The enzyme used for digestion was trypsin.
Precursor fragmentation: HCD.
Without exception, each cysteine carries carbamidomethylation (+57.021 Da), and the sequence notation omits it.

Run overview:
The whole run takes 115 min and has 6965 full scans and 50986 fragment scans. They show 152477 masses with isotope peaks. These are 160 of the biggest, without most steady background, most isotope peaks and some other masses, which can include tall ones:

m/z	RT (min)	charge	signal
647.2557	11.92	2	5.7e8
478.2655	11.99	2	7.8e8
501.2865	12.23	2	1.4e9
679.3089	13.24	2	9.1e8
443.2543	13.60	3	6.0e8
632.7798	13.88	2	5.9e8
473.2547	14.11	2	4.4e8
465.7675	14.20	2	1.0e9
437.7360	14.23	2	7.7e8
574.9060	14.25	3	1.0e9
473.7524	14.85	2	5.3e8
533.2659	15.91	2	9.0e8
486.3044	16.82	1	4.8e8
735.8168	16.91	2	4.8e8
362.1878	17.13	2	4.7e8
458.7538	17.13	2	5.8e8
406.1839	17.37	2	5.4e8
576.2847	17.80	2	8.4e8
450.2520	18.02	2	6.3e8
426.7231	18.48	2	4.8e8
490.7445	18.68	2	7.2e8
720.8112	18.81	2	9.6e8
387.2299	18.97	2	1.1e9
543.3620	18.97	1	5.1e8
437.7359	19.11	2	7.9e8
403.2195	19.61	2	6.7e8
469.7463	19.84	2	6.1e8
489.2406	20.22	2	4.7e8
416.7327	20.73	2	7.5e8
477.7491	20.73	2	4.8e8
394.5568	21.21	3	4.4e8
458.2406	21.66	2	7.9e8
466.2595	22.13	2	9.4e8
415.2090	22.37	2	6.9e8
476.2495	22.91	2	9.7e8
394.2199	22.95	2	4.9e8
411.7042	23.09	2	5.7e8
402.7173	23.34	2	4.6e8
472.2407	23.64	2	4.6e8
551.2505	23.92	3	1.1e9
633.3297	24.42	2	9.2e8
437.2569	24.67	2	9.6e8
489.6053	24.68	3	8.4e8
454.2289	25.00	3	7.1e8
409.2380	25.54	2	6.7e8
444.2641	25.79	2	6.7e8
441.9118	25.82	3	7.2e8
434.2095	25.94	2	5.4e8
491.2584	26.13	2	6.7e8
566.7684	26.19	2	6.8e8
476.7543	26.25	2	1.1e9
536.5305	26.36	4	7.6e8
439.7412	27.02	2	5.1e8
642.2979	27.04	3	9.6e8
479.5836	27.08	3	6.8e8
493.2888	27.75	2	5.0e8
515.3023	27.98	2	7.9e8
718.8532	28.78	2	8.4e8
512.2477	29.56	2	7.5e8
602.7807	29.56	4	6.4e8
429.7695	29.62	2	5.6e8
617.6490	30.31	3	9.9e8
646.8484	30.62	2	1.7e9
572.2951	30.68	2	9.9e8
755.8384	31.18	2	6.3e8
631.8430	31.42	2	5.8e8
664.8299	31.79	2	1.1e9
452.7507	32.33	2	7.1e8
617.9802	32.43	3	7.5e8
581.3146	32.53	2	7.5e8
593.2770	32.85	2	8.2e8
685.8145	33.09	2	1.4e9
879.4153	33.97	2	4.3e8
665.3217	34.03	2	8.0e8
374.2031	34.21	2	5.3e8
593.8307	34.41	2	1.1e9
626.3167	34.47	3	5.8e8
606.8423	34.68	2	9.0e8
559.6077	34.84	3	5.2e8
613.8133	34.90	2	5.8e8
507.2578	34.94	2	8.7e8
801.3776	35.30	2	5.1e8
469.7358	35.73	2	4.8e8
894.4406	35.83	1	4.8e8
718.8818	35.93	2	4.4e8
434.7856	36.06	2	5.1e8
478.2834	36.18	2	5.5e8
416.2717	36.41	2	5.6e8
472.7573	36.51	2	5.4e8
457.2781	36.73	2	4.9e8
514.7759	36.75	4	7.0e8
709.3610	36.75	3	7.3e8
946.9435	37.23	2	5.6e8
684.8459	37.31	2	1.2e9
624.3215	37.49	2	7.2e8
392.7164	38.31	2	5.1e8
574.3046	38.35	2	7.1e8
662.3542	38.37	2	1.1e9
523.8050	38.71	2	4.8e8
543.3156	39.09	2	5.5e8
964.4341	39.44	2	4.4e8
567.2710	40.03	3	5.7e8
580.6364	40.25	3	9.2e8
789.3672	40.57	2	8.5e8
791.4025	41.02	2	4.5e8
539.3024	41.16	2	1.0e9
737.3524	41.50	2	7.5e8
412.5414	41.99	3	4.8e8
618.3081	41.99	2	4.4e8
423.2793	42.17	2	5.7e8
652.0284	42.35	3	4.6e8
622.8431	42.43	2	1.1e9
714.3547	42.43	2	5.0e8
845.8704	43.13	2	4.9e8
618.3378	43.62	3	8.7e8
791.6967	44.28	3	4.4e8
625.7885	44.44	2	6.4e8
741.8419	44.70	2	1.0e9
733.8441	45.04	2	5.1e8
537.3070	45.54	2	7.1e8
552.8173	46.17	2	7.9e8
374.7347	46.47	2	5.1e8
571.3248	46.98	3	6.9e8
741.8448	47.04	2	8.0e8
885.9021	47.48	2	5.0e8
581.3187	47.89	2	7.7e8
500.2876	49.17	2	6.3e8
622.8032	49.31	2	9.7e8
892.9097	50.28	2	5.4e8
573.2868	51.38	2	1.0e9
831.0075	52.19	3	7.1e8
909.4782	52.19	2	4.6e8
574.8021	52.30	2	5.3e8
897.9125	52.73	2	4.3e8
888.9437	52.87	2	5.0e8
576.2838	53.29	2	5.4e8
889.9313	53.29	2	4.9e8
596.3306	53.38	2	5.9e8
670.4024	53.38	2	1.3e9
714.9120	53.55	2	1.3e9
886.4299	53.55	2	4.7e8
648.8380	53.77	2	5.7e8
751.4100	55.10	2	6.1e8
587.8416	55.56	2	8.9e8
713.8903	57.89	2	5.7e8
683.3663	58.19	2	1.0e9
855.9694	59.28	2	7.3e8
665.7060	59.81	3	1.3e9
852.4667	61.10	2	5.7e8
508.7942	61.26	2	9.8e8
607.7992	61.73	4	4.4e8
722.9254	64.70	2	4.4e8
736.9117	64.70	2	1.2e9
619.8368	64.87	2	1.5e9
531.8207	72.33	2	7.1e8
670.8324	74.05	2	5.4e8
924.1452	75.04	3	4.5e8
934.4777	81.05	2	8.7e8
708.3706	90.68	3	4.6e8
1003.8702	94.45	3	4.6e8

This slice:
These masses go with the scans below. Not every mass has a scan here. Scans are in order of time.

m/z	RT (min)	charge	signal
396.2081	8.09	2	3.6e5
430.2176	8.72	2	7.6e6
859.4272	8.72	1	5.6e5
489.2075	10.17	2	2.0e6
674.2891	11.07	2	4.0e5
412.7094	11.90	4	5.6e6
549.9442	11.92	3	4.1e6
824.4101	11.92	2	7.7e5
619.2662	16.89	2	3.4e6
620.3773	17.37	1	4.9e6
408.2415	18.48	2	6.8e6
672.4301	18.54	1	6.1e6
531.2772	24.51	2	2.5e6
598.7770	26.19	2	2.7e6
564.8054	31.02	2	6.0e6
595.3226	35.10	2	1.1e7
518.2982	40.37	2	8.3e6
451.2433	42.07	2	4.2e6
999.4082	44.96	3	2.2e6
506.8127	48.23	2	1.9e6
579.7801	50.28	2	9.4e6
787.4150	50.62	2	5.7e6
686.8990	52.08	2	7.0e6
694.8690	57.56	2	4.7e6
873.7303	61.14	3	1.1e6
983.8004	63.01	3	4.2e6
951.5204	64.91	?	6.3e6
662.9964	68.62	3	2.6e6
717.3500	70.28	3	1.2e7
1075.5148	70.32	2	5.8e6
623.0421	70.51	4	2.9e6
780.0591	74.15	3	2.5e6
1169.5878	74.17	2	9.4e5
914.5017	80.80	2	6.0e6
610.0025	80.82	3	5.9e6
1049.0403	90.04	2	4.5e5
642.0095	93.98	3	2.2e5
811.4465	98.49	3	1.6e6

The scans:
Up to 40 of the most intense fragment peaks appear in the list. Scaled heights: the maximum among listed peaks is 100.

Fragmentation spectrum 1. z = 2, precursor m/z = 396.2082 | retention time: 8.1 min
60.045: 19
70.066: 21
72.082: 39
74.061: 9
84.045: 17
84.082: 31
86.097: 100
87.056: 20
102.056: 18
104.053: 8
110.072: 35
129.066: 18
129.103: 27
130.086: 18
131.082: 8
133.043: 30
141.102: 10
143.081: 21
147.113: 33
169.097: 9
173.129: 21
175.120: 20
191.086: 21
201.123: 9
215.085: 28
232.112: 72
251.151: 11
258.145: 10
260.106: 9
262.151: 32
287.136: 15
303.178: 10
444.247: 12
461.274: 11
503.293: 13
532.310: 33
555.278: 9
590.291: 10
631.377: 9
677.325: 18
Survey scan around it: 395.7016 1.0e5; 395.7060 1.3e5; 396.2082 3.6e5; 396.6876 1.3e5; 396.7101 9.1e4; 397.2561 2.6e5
Labelled peaks: 232.112 is a2; 72.082 is immonium V; 532.310 is y5; 147.113 is y1; 84.082 is immonium K-NH3; 133.043 is a1; 129.103 is y1-H2O; 87.056 is immonium N; 130.086 is y1-NH3; 287.136 is internal ATN; 444.247 is y4-NH3; 461.274 is y4; 258.145 is y5-NH3++; 260.106 is b2; 74.061 is immonium T; 631.377 is y6
Match: CVATNVK (very strong, 98%)

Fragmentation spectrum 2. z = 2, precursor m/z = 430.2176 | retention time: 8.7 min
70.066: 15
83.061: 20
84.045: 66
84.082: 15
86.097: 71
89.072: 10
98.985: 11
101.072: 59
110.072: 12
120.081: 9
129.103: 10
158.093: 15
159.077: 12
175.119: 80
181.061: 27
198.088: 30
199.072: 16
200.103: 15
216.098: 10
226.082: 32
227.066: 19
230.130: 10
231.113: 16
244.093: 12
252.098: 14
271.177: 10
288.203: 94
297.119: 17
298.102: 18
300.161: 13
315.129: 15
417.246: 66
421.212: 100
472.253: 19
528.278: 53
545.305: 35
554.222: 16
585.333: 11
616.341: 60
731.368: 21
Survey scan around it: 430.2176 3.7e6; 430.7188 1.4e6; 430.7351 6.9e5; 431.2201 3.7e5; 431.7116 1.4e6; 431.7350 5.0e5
Labelled peaks: 421.212 is p-H2O++; 288.203 is y2; 175.119 is y1; 86.097 is immonium L/I; 84.045 is immonium E-H2O; 417.246 is y3; 616.341 is y5; 101.072 is a1; 528.278 is y4-NH3; 545.305 is y4; 226.082 is b2-H2O; 731.368 is y6; 227.066 is b2-NH3; 298.102 is b3-NH3; 297.119 is b3-H2O; 554.222 is b5-H2O; 200.103 is internal AQ; 315.129 is b3; 158.093 is y1-NH3; 300.161 is y5-NH3++; 244.093 is b2; 216.098 is a2; 271.177 is y2-NH3
Match: QDAQEIR (very strong, 99%)

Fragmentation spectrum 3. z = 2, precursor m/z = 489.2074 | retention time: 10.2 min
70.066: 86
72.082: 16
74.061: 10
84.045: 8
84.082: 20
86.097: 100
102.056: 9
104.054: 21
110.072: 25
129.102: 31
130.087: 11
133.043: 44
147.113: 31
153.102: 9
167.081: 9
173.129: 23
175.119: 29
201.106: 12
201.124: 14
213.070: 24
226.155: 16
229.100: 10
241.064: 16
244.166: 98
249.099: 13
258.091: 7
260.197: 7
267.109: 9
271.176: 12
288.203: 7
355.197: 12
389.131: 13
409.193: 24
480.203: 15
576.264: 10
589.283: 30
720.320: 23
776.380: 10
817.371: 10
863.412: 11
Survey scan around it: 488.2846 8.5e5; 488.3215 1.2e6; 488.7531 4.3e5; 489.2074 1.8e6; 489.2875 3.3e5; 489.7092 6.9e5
Labelled peaks: 244.166 is y2; 70.066 is immonium P; 133.043 is a1; 129.102 is y1-H2O; 147.113 is y1; 589.283 is y5; 409.193 is y7++; 720.320 is y6; 104.054 is immonium M; 84.082 is immonium K-NH3; 226.155 is y2-H2O; 480.203 is p-H2O++; 389.131 is b3; 355.197 is y3-H2O; 201.106 is internal PM-CO; 130.087 is y1-NH3; 229.100 is internal PM; 817.371 is y7; 102.056 is immonium E; 84.045 is immonium E-H2O; 258.091 is b2
Match: CPMSEEPK (very strong, 99%)

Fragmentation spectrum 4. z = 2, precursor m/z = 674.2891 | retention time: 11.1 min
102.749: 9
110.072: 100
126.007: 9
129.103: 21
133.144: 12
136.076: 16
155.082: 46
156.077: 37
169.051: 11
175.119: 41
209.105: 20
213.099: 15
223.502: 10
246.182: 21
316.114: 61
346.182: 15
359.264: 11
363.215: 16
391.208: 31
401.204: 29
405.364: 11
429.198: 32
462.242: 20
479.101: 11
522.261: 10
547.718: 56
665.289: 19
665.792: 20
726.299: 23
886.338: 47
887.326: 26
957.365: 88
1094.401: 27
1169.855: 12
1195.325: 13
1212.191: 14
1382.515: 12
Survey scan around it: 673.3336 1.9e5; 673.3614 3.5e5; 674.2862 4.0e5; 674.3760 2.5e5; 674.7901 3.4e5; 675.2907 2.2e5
Labelled peaks: 110.072 is immonium H; 957.365 is y8; 547.718 is y9++; 886.338 is y7; 155.082 is b2; 175.119 is y1; 391.208 is b4; 726.299 is y6; 209.105 is internal HA; 665.792 is p-H2O++ isotope; 462.242 is b5; 665.289 is p-H2O++; 136.076 is immonium Y; 363.215 is a4; 346.182 is y3
Match: PGVHACGYCGNR (very strong, 99%)

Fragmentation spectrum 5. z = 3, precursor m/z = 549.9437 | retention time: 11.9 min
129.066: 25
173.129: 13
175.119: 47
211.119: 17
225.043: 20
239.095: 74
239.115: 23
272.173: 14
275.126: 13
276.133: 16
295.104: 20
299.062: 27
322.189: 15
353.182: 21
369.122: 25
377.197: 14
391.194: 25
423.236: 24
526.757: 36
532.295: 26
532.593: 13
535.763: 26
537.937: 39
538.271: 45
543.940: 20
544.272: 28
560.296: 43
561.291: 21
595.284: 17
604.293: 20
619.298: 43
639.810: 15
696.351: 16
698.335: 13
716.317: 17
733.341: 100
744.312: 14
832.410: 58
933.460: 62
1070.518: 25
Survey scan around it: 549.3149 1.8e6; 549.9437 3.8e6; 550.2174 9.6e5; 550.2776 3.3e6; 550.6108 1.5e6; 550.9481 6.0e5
Labelled peaks: 733.341 is y6; 933.460 is y8; 832.410 is y7; 175.119 is y1; 619.298 is y5; 560.296 is b5-H2O; 526.757 is y9-H2O++; 544.272 is p-NH3+++; 535.763 is y9++; 1070.518 is y9; 423.236 is b4-H2O; 239.115 is b2-H2O; 353.182 is b3-NH3; 543.940 is p-H2O+++; 604.293 is y10++; 595.284 is y10-H2O++; 716.317 is y6-NH3; 696.351 is y12++; 322.189 is internal LAH; 639.810 is y11++; 698.335 is b6-NH3; 275.126 is internal HH
Match: QQLAHHTVNGCNLR (very strong, 99%)

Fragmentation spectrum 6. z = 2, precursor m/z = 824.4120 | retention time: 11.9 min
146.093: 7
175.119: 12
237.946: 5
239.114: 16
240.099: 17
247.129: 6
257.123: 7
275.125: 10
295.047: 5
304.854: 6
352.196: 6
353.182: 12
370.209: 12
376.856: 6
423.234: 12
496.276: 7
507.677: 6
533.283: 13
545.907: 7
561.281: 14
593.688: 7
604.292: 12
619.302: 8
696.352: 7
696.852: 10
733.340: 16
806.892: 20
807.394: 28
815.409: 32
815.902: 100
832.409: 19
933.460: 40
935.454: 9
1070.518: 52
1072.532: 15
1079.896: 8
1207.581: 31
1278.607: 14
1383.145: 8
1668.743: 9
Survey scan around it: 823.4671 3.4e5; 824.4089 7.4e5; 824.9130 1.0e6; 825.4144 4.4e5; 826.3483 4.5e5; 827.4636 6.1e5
The same neutral mass as scan 5, in a different charge state and at about the same time. Recurring here: scan 5's y1, y5, y6, y7, y8, y9, y10++ and y12++.
Labelled peaks: 815.902 is p-NH3++; 1070.518 is y9; 933.460 is y8; 815.409 is p-H2O++; 1207.581 is y10; 832.409 is y7; 240.099 is b2-NH3; 239.114 is b2-H2O; 733.340 is y6; 1278.607 is y11; 561.281 is b5-NH3; 604.292 is y10++; 423.234 is b4-H2O; 175.119 is y1; 370.209 is b3; 353.182 is b3-NH3; 275.125 is internal HH; 696.852 is y12++ isotope; 619.302 is y5; 696.352 is y12++; 257.123 is b2; 352.196 is b3-H2O; 247.129 is internal HH-CO
Match: QQLAHHTVNGCNLR (very strong, 99%)

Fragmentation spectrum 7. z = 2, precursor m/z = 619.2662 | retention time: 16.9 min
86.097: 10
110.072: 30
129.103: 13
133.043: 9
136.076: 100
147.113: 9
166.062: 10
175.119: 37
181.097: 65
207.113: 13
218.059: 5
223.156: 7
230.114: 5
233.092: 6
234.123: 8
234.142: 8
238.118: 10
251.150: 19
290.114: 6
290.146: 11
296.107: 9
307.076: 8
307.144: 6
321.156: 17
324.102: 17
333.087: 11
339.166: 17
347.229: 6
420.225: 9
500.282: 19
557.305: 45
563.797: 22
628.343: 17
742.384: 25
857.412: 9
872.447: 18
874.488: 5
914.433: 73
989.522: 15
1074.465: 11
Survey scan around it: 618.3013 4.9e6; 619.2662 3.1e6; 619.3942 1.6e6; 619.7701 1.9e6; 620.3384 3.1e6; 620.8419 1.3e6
Labelled peaks: 136.076 is immonium Y; 914.433 is y9; 557.305 is y5; 175.119 is y1; 742.384 is y7; 500.282 is y4; 324.102 is b2; 628.343 is y6; 290.146 is y2; 333.087 is internal CGD; 1074.465 is y10; 86.097 is immonium L/I; 133.043 is immonium C(cam); 857.412 is y8; 296.107 is a2; 218.059 is internal CG
Match: YCGDNAGPIDR (very strong, 99%)

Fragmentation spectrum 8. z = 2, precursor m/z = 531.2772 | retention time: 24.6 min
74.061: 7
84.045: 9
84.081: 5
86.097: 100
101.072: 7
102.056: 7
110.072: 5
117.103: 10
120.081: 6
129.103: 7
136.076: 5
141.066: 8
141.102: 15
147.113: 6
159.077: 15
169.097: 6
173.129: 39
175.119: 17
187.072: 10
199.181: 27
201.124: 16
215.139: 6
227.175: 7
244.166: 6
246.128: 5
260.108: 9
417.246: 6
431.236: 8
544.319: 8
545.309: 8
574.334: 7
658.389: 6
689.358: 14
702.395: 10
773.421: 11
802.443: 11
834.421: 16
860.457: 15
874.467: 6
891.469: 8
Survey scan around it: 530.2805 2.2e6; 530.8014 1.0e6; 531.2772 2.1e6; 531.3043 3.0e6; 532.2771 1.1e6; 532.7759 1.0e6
Labelled peaks: 86.097 is immonium L/I; 175.119 is y1; 689.358 is y7; 802.443 is y8; 260.108 is b2; 574.334 is y6
Match: VCIDSAVAAR (strong, 90%)
Probably mixed in: GETDLQLER, charge 2, m/z 530.77; its peaks: 187.072 is b2; 417.246 is y3; 545.309 is y4; 658.389 is y5; 773.421 is y6; 874.467 is y7

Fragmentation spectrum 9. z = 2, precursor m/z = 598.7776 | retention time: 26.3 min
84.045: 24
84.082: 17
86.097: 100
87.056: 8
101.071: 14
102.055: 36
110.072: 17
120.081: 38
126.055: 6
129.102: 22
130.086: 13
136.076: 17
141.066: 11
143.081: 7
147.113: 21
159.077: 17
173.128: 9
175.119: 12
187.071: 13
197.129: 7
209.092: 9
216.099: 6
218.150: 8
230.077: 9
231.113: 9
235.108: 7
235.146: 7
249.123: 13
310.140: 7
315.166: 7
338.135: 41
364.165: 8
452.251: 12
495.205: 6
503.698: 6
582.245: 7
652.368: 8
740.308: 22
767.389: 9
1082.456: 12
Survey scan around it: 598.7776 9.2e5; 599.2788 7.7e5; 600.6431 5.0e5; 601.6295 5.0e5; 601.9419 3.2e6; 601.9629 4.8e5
Labelled peaks: 86.097 is immonium L/I; 120.081 is immonium F; 102.055 is immonium E; 84.045 is immonium E-H2O; 129.102 is y1-H2O; 147.113 is y1; 159.077 is a2; 84.082 is immonium K-NH3; 130.086 is y1-NH3; 187.071 is b2; 452.251 is y4; 767.389 is y7; 218.150 is y2; 87.056 is immonium N; 652.368 is y6
Match: GENEDSISFAK (very strong, 99%)

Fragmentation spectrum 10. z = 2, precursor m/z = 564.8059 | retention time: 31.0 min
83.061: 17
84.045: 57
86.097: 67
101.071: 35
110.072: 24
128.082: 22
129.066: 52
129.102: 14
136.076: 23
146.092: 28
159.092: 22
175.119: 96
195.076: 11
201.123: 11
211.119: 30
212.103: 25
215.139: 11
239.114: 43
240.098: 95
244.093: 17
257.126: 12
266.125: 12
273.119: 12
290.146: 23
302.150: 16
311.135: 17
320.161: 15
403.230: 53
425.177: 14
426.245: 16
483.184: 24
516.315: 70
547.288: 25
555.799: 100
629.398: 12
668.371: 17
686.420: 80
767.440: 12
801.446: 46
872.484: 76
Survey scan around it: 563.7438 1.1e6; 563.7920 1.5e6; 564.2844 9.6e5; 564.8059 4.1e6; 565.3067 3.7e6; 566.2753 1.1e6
Labelled peaks: 555.799 is p-H2O++; 175.119 is y1; 240.098 is b2-NH3; 686.420 is y6; 872.484 is y8; 516.315 is y4; 86.097 is immonium L/I; 84.045 is immonium Q-NH3; 403.230 is y3; 801.446 is y7; 239.114 is b2-H2O; 101.071 is a1; 483.184 is b5-NH3; 290.146 is y2; 244.093 is internal ADG; 311.135 is b3-NH3; 425.177 is b4-H2O; 257.126 is b2; 629.398 is y5; 273.119 is y2-NH3
Match: QQADGLIIDR (very strong, 99%)

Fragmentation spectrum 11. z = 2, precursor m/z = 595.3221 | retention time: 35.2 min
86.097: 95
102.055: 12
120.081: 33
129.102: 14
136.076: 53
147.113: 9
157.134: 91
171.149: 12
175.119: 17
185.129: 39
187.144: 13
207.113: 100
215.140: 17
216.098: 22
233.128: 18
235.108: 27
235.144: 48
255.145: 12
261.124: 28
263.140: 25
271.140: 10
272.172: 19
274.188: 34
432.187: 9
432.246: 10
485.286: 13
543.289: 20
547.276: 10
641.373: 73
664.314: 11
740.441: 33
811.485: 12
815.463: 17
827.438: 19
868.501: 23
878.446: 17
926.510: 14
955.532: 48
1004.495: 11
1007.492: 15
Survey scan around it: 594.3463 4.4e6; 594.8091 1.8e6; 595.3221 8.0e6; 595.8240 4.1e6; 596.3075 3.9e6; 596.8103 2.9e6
Labelled peaks: 207.113 is a2; 641.373 is y6; 955.532 is y10; 740.441 is y7; 120.081 is immonium F; 235.108 is b2; 868.501 is y9; 216.098 is internal SGA; 543.289 is y11-NH3++; 272.172 is y2; 175.119 is y1; 485.286 is y4; 811.485 is y8; 255.145 is y2-NH3; 271.140 is internal GVN; 432.187 is b5-H2O
Match: SFSGAVGVNVPR (very strong, 99%)

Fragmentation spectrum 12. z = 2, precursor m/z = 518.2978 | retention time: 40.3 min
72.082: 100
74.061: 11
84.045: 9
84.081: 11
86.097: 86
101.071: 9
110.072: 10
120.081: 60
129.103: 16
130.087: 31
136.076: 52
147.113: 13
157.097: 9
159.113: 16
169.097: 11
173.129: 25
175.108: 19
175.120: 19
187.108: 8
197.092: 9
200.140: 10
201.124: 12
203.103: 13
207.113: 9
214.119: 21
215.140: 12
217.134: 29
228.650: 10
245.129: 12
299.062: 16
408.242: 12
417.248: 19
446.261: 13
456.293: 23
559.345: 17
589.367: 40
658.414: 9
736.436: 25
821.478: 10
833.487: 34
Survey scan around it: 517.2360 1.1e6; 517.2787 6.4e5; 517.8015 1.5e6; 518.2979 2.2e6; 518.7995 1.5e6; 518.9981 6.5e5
Labelled peaks: 72.082 is immonium V; 86.097 is immonium L/I; 120.081 is immonium F; 589.367 is y5; 833.487 is y7; 217.134 is internal PF-CO; 173.129 is internal TV-CO; 736.436 is y6; 175.120 is y1; 175.108 is a2; 417.248 is y7++; 203.103 is b2; 245.129 is internal PF; 201.124 is internal TV; 215.140 is internal TI; 408.242 is y7-H2O++; 74.061 is a1
Match: TTPFTVTIR (very strong, 99%)

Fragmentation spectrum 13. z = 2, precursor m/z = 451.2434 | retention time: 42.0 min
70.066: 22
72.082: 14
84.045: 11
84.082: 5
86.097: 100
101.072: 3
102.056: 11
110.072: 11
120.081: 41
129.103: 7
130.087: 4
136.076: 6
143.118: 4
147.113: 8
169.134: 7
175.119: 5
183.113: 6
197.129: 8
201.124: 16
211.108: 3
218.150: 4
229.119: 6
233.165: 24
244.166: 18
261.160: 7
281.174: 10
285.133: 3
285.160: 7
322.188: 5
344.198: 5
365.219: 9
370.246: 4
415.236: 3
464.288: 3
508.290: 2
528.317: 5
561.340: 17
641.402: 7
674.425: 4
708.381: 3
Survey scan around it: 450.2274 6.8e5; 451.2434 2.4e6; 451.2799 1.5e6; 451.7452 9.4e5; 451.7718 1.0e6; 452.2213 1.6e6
Labelled peaks: -
Match: unassigned

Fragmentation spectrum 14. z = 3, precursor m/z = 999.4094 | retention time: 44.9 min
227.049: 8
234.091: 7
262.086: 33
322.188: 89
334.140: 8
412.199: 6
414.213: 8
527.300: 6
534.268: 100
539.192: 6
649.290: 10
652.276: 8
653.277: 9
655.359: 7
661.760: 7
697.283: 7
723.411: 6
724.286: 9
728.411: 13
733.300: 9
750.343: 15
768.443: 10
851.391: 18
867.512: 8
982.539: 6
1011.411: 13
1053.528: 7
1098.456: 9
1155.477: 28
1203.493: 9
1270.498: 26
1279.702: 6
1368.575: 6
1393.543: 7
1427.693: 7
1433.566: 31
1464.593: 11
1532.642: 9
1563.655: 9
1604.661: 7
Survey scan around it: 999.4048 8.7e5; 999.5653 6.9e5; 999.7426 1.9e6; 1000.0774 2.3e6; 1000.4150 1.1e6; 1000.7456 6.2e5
Labelled peaks: 534.268 is y4; 322.188 is y2; 262.086 is b2; 1433.566 is y12; 1155.477 is y10; 1270.498 is y11; 851.391 is y7; 750.343 is y6; 1011.411 is y8; 1464.593 is b12; 649.290 is y5; 1563.655 is b13; 724.286 is b12-NH3++; 1098.456 is y9; 1532.642 is y13; 652.276 is b5; 234.091 is a2; 661.760 is b10++; 697.283 is b11++; 1393.543 is b11; 539.192 is b4
Match: TCYNLCVHNCAAVYDGSCTTDPDFR (very strong, 99%)

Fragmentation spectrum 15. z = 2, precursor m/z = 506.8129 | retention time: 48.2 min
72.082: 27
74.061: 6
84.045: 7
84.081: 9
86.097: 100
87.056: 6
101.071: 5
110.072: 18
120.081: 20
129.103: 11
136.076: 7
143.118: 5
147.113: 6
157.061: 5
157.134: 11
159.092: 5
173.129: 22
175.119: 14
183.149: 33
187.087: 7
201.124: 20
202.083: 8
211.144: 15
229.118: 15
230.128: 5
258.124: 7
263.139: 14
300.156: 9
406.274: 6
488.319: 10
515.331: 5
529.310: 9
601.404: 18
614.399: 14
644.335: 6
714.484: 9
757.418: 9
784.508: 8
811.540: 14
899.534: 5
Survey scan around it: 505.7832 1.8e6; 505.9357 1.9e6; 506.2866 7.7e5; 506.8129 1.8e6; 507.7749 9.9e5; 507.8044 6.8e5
Labelled peaks: 86.097 is immonium L/I; 72.082 is immonium V; 201.124 is a2; 229.118 is b2; 175.119 is y1; 614.399 is y5; 300.156 is b3; 784.508 is y7; 87.056 is immonium N; 515.331 is y4; 899.534 is y8
Match: LDAVVNLIR (very strong, 99%)

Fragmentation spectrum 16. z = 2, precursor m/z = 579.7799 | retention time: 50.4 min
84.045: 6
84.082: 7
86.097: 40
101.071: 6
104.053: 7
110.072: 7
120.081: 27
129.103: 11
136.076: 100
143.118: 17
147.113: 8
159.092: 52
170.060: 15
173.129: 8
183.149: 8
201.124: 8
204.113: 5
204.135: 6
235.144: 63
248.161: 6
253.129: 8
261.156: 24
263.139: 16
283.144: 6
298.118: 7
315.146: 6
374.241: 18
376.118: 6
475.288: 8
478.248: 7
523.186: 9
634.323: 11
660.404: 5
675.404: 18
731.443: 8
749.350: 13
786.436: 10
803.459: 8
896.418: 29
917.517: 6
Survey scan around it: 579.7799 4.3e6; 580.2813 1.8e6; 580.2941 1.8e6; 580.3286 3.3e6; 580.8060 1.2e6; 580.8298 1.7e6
Labelled peaks: 136.076 is immonium Y; 235.144 is a2; 86.097 is immonium L/I; 896.418 is y8; 120.081 is immonium F; 261.156 is y3; 374.241 is y4; 263.139 is b2; 749.350 is y7; 129.103 is y1-H2O; 634.323 is y6; 523.186 is internal FDME; 147.113 is y1; 84.082 is immonium K-NH3; 104.053 is immonium M; 376.118 is internal DME; 204.135 is y2; 84.045 is immonium E-H2O
Match: VYFDMEIGGK (very strong, 99%)

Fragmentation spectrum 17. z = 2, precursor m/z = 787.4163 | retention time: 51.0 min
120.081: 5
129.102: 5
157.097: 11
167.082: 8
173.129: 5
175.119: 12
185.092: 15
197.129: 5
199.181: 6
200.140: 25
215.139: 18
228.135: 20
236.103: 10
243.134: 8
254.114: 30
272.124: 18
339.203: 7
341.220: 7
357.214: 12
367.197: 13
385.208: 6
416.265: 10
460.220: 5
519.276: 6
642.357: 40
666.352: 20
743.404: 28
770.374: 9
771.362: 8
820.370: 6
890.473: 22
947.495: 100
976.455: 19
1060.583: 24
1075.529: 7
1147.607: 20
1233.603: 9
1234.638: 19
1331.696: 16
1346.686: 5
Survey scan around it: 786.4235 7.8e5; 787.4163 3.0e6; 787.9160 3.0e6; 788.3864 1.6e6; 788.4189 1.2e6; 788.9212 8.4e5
Labelled peaks: 947.495 is y9; 642.357 is y6; 254.114 is internal PSS-H2O; 743.404 is y7; 1060.583 is y10; 890.473 is y8; 1147.607 is y11; 666.352 is y13++; 1234.638 is y12; 272.124 is internal PSS; 215.139 is a2; 1331.696 is y13; 185.092 is internal PS; 175.119 is y1; 157.097 is internal PS-CO; 416.265 is y4; 167.082 is internal PS-H2O; 243.134 is b2; 385.208 is internal LPSS; 120.081 is immonium F
Match: ELPSSIGFTPEAAVR (very strong, 99%)

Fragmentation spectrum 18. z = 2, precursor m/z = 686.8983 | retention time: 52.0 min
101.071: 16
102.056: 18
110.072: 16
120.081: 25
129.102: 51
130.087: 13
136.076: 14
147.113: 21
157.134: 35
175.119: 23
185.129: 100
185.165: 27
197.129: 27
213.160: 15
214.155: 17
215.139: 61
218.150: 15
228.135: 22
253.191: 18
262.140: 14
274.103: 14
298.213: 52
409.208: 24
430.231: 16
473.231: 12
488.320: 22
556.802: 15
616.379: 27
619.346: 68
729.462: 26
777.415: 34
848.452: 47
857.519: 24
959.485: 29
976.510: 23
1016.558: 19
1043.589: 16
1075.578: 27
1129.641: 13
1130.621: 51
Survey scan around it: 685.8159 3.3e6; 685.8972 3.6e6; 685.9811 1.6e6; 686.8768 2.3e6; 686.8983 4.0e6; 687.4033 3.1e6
Labelled peaks: 185.129 is b2; 619.346 is y5; 298.213 is b3; 129.102 is y1-H2O; 848.452 is y8; 157.134 is a2; 777.415 is y7; 959.485 is y9-NH3; 1075.578 is y10; 185.165 is internal IV-CO; 120.081 is immonium F; 409.208 is y3; 976.510 is y9; 228.135 is internal VQ; 147.113 is y1; 101.071 is immonium Q; 213.160 is internal IV; 262.140 is y2; 130.087 is y1-NH3
Match: IAIVQAGTPLFDK (very strong, 99%)

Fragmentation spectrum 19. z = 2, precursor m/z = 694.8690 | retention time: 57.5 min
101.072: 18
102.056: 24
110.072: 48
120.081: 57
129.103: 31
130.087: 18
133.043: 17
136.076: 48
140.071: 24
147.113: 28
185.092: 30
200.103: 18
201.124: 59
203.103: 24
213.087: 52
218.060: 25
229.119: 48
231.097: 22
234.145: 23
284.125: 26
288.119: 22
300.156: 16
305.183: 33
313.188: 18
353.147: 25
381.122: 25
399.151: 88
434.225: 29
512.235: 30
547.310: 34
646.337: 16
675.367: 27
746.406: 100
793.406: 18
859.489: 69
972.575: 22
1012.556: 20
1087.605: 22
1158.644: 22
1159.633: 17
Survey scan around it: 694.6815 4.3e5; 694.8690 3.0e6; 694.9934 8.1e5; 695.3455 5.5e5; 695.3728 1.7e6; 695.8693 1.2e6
Labelled peaks: 746.406 is y7; 399.151 is b4-H2O; 859.489 is y8; 201.124 is internal DL-CO; 213.087 is b2-H2O; 229.119 is internal DL; 547.310 is y5; 305.183 is y3; 129.103 is y1-H2O; 512.235 is b5-H2O; 434.225 is y4; 147.113 is y1; 675.367 is y6; 284.125 is b3-H2O; 203.103 is a2; 102.056 is a1; 234.145 is y2; 1087.605 is y10; 1158.644 is y11; 288.119 is internal TAD; 231.097 is b2; 972.575 is y9; 200.103 is internal AQ; 313.188 is internal LAQ; 101.072 is immonium Q; 130.087 is y1-NH3; 300.156 is internal ADL
Match: ETADLLAQLEASK (very strong, 99%)

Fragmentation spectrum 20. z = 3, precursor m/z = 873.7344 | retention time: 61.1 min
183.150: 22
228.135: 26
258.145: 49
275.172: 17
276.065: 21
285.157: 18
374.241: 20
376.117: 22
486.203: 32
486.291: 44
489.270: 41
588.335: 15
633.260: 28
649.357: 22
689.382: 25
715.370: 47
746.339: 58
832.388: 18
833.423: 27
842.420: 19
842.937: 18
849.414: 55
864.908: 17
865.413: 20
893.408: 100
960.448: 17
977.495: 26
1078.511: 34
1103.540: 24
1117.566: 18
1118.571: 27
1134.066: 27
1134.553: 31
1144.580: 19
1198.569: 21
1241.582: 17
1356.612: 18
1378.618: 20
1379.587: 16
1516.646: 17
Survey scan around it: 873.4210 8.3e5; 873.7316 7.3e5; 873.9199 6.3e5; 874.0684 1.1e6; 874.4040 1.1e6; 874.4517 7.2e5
Labelled peaks: 893.408 is b7; 746.339 is b6; 849.414 is y7; 258.145 is b2; 489.270 is y4; 1078.511 is y9; 486.203 is b4-H2O; 633.260 is b5; 228.135 is internal VQ; 689.382 is y6; 1103.540 is b9; 376.117 is internal EDM; 276.065 is internal CD; 865.413 is a7; 374.241 is y3; 832.388 is y7-NH3; 1356.612 is y11; 275.172 is y2; 1241.582 is y10; 1516.646 is y12; 960.448 is y8-NH3; 588.335 is y5
Match: KEDMEIFPLCDYTQCTVDVQK (very strong, 99%)

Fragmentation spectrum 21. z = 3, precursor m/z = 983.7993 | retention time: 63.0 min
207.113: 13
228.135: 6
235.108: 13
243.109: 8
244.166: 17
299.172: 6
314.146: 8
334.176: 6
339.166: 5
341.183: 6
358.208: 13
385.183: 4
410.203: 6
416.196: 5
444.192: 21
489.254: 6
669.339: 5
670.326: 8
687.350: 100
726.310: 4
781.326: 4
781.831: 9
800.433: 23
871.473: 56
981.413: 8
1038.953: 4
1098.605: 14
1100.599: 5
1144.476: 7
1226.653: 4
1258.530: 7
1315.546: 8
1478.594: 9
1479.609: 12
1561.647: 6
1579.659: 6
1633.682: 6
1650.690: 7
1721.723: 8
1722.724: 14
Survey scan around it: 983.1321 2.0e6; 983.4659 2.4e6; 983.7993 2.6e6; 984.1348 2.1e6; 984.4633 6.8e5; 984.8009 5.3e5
Labelled peaks: 687.350 is y6; 871.473 is y8; 800.433 is y7; 444.192 is internal PTMN; 244.166 is y2; 1098.605 is y10; 1722.724 is b15 isotope; 235.108 is b2; 207.113 is a2; 358.208 is y3; 1479.609 is b12 isotope; 1478.594 is b12; 781.831 is b13-H2O++ isotope; 670.326 is y6-NH3; 1721.723 is b15; 243.109 is internal QN; 314.146 is internal AQN; 1315.546 is b11; 981.413 is b8; 1258.530 is b10; 1650.690 is b14; 1144.476 is b9; 341.183 is y3-NH3; 489.254 is y4; 1579.659 is b13; 1561.647 is b13-H2O; 299.172 is internal NIA; 1633.682 is b14-NH3; 228.135 is internal NI; 669.339 is y6-H2O; 1226.653 is y11; 1038.953 is b18++; 781.326 is b13-H2O++; 385.183 is internal AAQN
Match: YAYDSIMHYNGYTAAQNIAIPTMNPK selected as M+2 (very strong, 99%)

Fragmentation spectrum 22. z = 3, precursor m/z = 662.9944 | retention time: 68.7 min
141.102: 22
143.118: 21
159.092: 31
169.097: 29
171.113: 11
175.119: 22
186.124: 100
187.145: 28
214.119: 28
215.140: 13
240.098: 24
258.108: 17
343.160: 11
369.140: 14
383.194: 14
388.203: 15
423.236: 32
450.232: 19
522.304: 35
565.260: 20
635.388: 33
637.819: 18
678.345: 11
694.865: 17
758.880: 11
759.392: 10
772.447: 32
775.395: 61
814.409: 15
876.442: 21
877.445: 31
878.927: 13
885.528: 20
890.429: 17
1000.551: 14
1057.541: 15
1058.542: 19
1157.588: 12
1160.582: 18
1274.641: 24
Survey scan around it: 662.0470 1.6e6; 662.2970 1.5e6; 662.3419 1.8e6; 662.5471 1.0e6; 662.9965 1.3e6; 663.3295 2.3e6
Labelled peaks: 186.124 is a2; 522.304 is y4; 635.388 is y5; 772.447 is y6; 423.236 is y3; 214.119 is b2; 240.098 is internal EQ-H2O; 1274.641 is y10; 175.119 is y1; 885.528 is y7; 1160.582 is y9; 637.819 is y10++; 258.108 is internal EQ; 814.409 is y13-NH3++; 1000.551 is y8; 878.927 is y14-NH3++; 343.160 is b3; 758.880 is y12++
Match: NVEQELNCDLHLVTFR (very strong, 99%)

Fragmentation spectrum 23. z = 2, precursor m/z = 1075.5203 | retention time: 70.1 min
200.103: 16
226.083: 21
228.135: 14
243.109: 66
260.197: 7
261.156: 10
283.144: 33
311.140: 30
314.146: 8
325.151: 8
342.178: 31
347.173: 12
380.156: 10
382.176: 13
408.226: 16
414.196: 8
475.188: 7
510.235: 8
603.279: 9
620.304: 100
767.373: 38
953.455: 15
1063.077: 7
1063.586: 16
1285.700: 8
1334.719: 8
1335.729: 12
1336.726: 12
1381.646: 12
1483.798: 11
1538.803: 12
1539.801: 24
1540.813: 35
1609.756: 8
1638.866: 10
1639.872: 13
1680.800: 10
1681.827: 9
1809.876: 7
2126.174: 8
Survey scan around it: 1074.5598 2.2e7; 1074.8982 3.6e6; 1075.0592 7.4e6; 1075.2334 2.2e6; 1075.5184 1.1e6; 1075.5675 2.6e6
Labelled peaks: 620.304 is y5; 243.109 is b2; 767.373 is y6; 342.178 is b3; 226.083 is b2-NH3; 200.103 is internal QA; 408.226 is y3; 953.455 is y7; 228.135 is internal QV; 1381.646 is y11; 1680.800 is y14; 261.156 is y2; 603.279 is y5-NH3; 1609.756 is y13; 325.151 is b3-NH3; 414.196 is internal VQAD
Match: NQVQADINNSLWFPDFNK (very strong, 99%)

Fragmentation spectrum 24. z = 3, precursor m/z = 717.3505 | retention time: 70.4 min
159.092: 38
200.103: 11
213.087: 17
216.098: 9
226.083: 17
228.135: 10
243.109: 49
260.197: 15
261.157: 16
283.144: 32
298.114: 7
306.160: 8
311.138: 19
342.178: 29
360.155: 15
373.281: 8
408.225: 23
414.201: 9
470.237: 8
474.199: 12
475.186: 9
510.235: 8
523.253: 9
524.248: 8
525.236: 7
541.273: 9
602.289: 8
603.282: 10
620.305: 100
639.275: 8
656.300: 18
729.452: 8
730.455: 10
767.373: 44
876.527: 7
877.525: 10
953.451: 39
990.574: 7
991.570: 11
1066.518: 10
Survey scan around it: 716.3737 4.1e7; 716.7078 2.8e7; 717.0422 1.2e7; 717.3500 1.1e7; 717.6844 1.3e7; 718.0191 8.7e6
The same neutral mass as scan 23, at another charge and at about the same time. Shared peaks include that scan's b2, b3, y2, y3, y5, y6 and y7.
Labelled peaks: 620.305 is y5; 243.109 is b2; 767.373 is y6; 953.451 is y7; 159.092 is immonium W; 342.178 is b3; 408.225 is y3; 656.300 is b6; 226.083 is b2-NH3; 213.087 is internal PD; 261.157 is y2; 360.155 is internal FPD; 474.199 is internal PDFN; 200.103 is internal QA; 603.282 is y5-NH3; 228.135 is internal QV; 523.253 is y4; 414.201 is internal VQAD; 541.273 is b5; 470.237 is b4; 524.248 is b5-NH3; 639.275 is b6-NH3; 602.289 is y5-H2O
Match: NQVQADINNSLWFPDFNK (very strong, 99%)

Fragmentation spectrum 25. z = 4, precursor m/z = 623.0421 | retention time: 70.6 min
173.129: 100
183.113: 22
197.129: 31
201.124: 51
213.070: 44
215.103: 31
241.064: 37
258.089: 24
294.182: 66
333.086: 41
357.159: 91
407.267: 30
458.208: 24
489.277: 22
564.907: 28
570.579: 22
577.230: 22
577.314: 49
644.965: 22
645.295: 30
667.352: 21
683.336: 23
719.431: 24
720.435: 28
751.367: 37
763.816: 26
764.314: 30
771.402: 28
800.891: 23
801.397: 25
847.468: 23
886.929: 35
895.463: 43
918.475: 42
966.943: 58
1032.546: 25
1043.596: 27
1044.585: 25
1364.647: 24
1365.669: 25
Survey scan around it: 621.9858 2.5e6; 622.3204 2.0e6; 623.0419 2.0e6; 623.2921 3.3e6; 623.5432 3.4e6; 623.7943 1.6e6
Labelled peaks: 357.159 is b3; 294.182 is y2; 966.943 is y16++; 895.463 is y7; 333.086 is internal CGD; 751.367 is y12++; 886.929 is y15++; 645.295 is y16+++ isotope; 407.267 is y3; 258.089 is b2; 458.208 is b4; 570.579 is b15+++; 644.965 is y16+++; 667.352 is y5
Match: CPVTVCGDVHGQFHDLMELFK (very strong, 99%)

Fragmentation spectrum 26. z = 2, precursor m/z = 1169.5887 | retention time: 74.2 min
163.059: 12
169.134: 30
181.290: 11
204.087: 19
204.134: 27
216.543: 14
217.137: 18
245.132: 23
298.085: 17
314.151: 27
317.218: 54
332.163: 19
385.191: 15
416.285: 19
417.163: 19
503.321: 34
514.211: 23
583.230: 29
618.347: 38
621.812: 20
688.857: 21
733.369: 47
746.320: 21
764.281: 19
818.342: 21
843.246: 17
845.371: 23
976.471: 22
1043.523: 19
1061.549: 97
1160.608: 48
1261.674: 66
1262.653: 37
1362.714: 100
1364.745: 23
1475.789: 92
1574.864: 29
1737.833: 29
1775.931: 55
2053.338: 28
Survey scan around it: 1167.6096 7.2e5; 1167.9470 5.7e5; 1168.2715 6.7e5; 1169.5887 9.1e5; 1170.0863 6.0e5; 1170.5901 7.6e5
Labelled peaks: 1362.714 is y13; 1061.549 is y10; 1475.789 is y14; 1261.674 is y12; 1775.931 is y18; 317.218 is y3; 1160.608 is y11; 733.369 is y7; 618.347 is y6; 503.321 is y5; 1574.864 is y15; 204.134 is y2; 314.151 is b3-H2O; 845.371 is b9-H2O; 245.132 is b2; 976.471 is b10; 332.163 is b3; 417.163 is internal DDSV; 1043.523 is y10-H2O; 416.285 is y4; 217.137 is a2; 385.191 is b4-H2O
Match: LMSACGGSVLTTVSQIDDSVLGK (very strong, 99%)

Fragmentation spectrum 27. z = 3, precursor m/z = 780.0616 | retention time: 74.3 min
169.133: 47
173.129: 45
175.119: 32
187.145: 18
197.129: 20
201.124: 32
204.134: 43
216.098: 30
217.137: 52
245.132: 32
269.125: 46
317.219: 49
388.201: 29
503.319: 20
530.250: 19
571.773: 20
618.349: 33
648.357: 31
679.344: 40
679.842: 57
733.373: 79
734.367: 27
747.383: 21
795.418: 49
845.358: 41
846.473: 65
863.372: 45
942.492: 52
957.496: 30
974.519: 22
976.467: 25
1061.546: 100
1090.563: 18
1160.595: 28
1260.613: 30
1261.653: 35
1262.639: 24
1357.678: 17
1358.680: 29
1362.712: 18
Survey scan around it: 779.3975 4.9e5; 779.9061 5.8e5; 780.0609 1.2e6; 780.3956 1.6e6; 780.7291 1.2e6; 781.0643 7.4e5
The same neutral mass as scan 26, in a different charge state and at about the same time. Recurring here: that scan's y2, y3, y5, y6, y7, y10, y12 and y13.
Labelled peaks: 1061.546 is y10; 733.373 is y7; 846.473 is y8; 217.137 is a2; 317.219 is y3; 173.129 is internal TV-CO; 863.372 is b9; 204.134 is y2; 845.358 is b9-H2O; 1261.653 is y12; 618.349 is y6; 201.124 is internal TV; 245.132 is b2; 957.496 is y9-NH3; 216.098 is internal SQ; 976.467 is b10; 974.519 is y9; 503.319 is y5; 1362.712 is y13
Match: LMSACGGSVLTTVSQIDDSVLGK (very strong, 99%)

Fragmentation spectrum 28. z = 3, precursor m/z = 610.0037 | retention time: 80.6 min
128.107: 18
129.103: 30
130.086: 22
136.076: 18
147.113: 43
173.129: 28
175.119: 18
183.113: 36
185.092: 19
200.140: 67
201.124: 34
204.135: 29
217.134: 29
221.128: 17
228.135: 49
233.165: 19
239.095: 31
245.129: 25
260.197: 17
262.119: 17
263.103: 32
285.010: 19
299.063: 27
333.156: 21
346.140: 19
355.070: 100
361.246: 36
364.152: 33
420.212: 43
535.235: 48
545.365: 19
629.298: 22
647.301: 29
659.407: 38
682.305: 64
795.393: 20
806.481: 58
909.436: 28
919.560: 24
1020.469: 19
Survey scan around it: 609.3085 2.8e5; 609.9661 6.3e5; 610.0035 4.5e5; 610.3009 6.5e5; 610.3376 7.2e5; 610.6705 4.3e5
Labelled peaks: 806.481 is y7; 147.113 is y1; 659.407 is y6; 361.246 is y3; 183.113 is b2-H2O; 201.124 is b2; 364.152 is internal TFD; 129.103 is y1-H2O; 647.301 is b6-H2O; 909.436 is b8; 173.129 is a2; 919.560 is y8; 130.086 is y1-NH3; 333.156 is internal FNA; 545.365 is y5; 346.140 is internal TFD-H2O; 260.197 is y2
Match: VTFDTTPFIFNAITIK (very strong, 99%)
Probably mixed in: NLTTDFVQNLFDSEGK, charge 3, m/z 609.97; its peaks: 204.135 is y2; 228.135 is b2; 420.212 is y4; 535.235 is y5; 682.305 is y6; 795.393 is y7

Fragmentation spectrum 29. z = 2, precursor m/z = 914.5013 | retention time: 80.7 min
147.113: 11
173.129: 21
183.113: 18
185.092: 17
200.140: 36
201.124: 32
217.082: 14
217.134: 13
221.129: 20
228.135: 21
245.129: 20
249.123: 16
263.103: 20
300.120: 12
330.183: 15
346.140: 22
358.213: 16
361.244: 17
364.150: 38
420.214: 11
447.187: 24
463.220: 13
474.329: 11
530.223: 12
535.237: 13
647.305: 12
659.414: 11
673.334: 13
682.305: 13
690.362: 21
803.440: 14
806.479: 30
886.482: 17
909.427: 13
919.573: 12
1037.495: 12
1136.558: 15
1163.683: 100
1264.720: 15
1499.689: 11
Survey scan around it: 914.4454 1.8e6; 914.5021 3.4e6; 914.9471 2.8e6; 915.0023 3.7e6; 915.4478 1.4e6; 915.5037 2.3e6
Same neutral mass as scan 28, in a different charge state and at about the same time. The peaks in common include scan 28's b2, y1, y3, y6 and y7.
Labelled peaks: 1163.683 is y10; 364.150 is internal TFD; 201.124 is b2; 806.479 is y7; 346.140 is internal TFD-H2O; 690.362 is internal PFIFNA; 173.129 is a2; 221.129 is internal TF-CO; 263.103 is internal FD; 245.129 is internal PF; 183.113 is b2-H2O; 361.244 is y3; 358.213 is internal PFI; 249.123 is internal TF; 330.183 is b3-H2O; 1264.720 is y11; 217.082 is internal DT; 463.220 is b4; 217.134 is internal PF-CO; 647.305 is b6-H2O; 147.113 is y1; 659.414 is y6; 474.329 is y4
Match: VTFDTTPFIFNAITIK (very strong, 99%)
Probably mixed in: NLTTDFVQNLFDSEGK, charge 2, m/z 914.45; its peaks: 228.135 is b2; 535.237 is y5; 682.305 is y6; 909.427 is y8; 1037.495 is y9; 1136.558 is y10

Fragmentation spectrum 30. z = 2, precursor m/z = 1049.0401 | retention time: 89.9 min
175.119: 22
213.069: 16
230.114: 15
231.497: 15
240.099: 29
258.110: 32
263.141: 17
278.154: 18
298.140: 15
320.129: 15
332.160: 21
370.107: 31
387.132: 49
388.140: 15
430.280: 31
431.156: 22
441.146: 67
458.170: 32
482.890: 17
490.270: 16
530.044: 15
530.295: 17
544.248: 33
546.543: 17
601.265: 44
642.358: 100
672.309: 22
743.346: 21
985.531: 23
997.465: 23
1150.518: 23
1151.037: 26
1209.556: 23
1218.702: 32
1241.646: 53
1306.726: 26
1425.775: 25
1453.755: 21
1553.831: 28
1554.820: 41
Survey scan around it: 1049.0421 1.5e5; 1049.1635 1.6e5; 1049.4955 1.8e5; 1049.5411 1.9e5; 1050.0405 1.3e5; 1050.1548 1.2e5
Labelled peaks: 642.358 is y6; 1241.646 is y11; 601.265 is b5; 544.248 is b4; 258.110 is internal DAA; 430.280 is y4; 1553.831 is y15; 1425.775 is y13; 985.531 is y9; 175.119 is y1; 431.156 is b3; 672.309 is b6; 743.346 is b7
Match: [Acetyl]-MEQIGAALQQTLEPDAAIR (very strong, 99%)

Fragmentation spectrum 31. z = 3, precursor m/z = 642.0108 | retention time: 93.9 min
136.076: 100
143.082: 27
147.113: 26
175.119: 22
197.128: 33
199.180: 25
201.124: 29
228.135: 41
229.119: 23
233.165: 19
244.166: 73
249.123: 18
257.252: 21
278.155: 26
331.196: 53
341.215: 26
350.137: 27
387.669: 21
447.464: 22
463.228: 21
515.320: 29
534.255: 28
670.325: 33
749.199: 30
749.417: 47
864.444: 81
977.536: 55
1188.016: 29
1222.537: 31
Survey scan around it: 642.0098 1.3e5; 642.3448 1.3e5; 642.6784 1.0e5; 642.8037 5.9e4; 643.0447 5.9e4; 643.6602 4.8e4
Labelled peaks: 136.076 is immonium Y; 864.444 is y8; 244.166 is y2; 977.536 is y9; 331.196 is y3; 749.417 is y7; 515.320 is y5; 201.124 is internal DL-CO; 143.082 is b2; 350.137 is internal DYA; 147.113 is y1; 229.119 is internal DL; 249.123 is internal TF
Match: AASGDLATFLIDYALASPK (strong, 90%)

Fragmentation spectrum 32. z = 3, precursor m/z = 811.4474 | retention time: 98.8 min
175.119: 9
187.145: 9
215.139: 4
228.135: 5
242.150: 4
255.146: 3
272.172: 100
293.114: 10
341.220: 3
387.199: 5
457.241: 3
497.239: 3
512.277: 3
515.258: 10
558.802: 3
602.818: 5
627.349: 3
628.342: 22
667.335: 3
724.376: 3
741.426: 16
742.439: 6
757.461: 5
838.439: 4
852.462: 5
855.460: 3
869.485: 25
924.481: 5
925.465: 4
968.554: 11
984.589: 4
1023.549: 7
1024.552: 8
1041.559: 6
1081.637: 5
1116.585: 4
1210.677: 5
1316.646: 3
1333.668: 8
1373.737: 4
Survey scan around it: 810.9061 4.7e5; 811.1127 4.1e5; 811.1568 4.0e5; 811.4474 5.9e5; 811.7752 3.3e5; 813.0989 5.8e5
Labelled peaks: -
Match: no confident match

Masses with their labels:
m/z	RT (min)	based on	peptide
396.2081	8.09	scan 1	CVATNVK
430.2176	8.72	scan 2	QDAQEIR
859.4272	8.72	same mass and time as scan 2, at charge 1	QDAQEIR
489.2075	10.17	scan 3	CPMSEEPK
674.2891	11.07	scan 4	PGVHACGYCGNR
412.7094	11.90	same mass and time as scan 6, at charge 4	QQLAHHTVNGCNLR
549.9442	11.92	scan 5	QQLAHHTVNGCNLR
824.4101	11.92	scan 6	QQLAHHTVNGCNLR
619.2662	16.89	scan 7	YCGDNAGPIDR
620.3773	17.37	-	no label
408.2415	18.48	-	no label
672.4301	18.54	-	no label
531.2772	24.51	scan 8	VCIDSAVAAR
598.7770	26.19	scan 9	GENEDSISFAK
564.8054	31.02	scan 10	QQADGLIIDR
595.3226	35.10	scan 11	SFSGAVGVNVPR
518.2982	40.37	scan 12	TTPFTVTIR
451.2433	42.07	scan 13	no label
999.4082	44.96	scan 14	TCYNLCVHNCAAVYDGSCTTDPDFR
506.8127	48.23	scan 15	LDAVVNLIR
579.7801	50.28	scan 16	VYFDMEIGGK
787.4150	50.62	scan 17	ELPSSIGFTPEAAVR
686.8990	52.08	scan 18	IAIVQAGTPLFDK
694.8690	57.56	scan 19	ETADLLAQLEASK
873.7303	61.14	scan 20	KEDMEIFPLCDYTQCTVDVQK
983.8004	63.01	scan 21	YAYDSIMHYNGYTAAQNIAIPTMNPK selected as M+2
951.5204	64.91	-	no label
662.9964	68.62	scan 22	NVEQELNCDLHLVTFR
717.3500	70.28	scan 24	NQVQADINNSLWFPDFNK
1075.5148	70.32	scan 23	NQVQADINNSLWFPDFNK
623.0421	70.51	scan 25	CPVTVCGDVHGQFHDLMELFK
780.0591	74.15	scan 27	LMSACGGSVLTTVSQIDDSVLGK
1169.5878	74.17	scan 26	LMSACGGSVLTTVSQIDDSVLGK
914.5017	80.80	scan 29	VTFDTTPFIFNAITIK
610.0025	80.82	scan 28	VTFDTTPFIFNAITIK
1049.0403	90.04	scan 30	[Acetyl]-MEQIGAALQQTLEPDAAIR
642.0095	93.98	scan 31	AASGDLATFLIDYALASPK
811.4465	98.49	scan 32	no label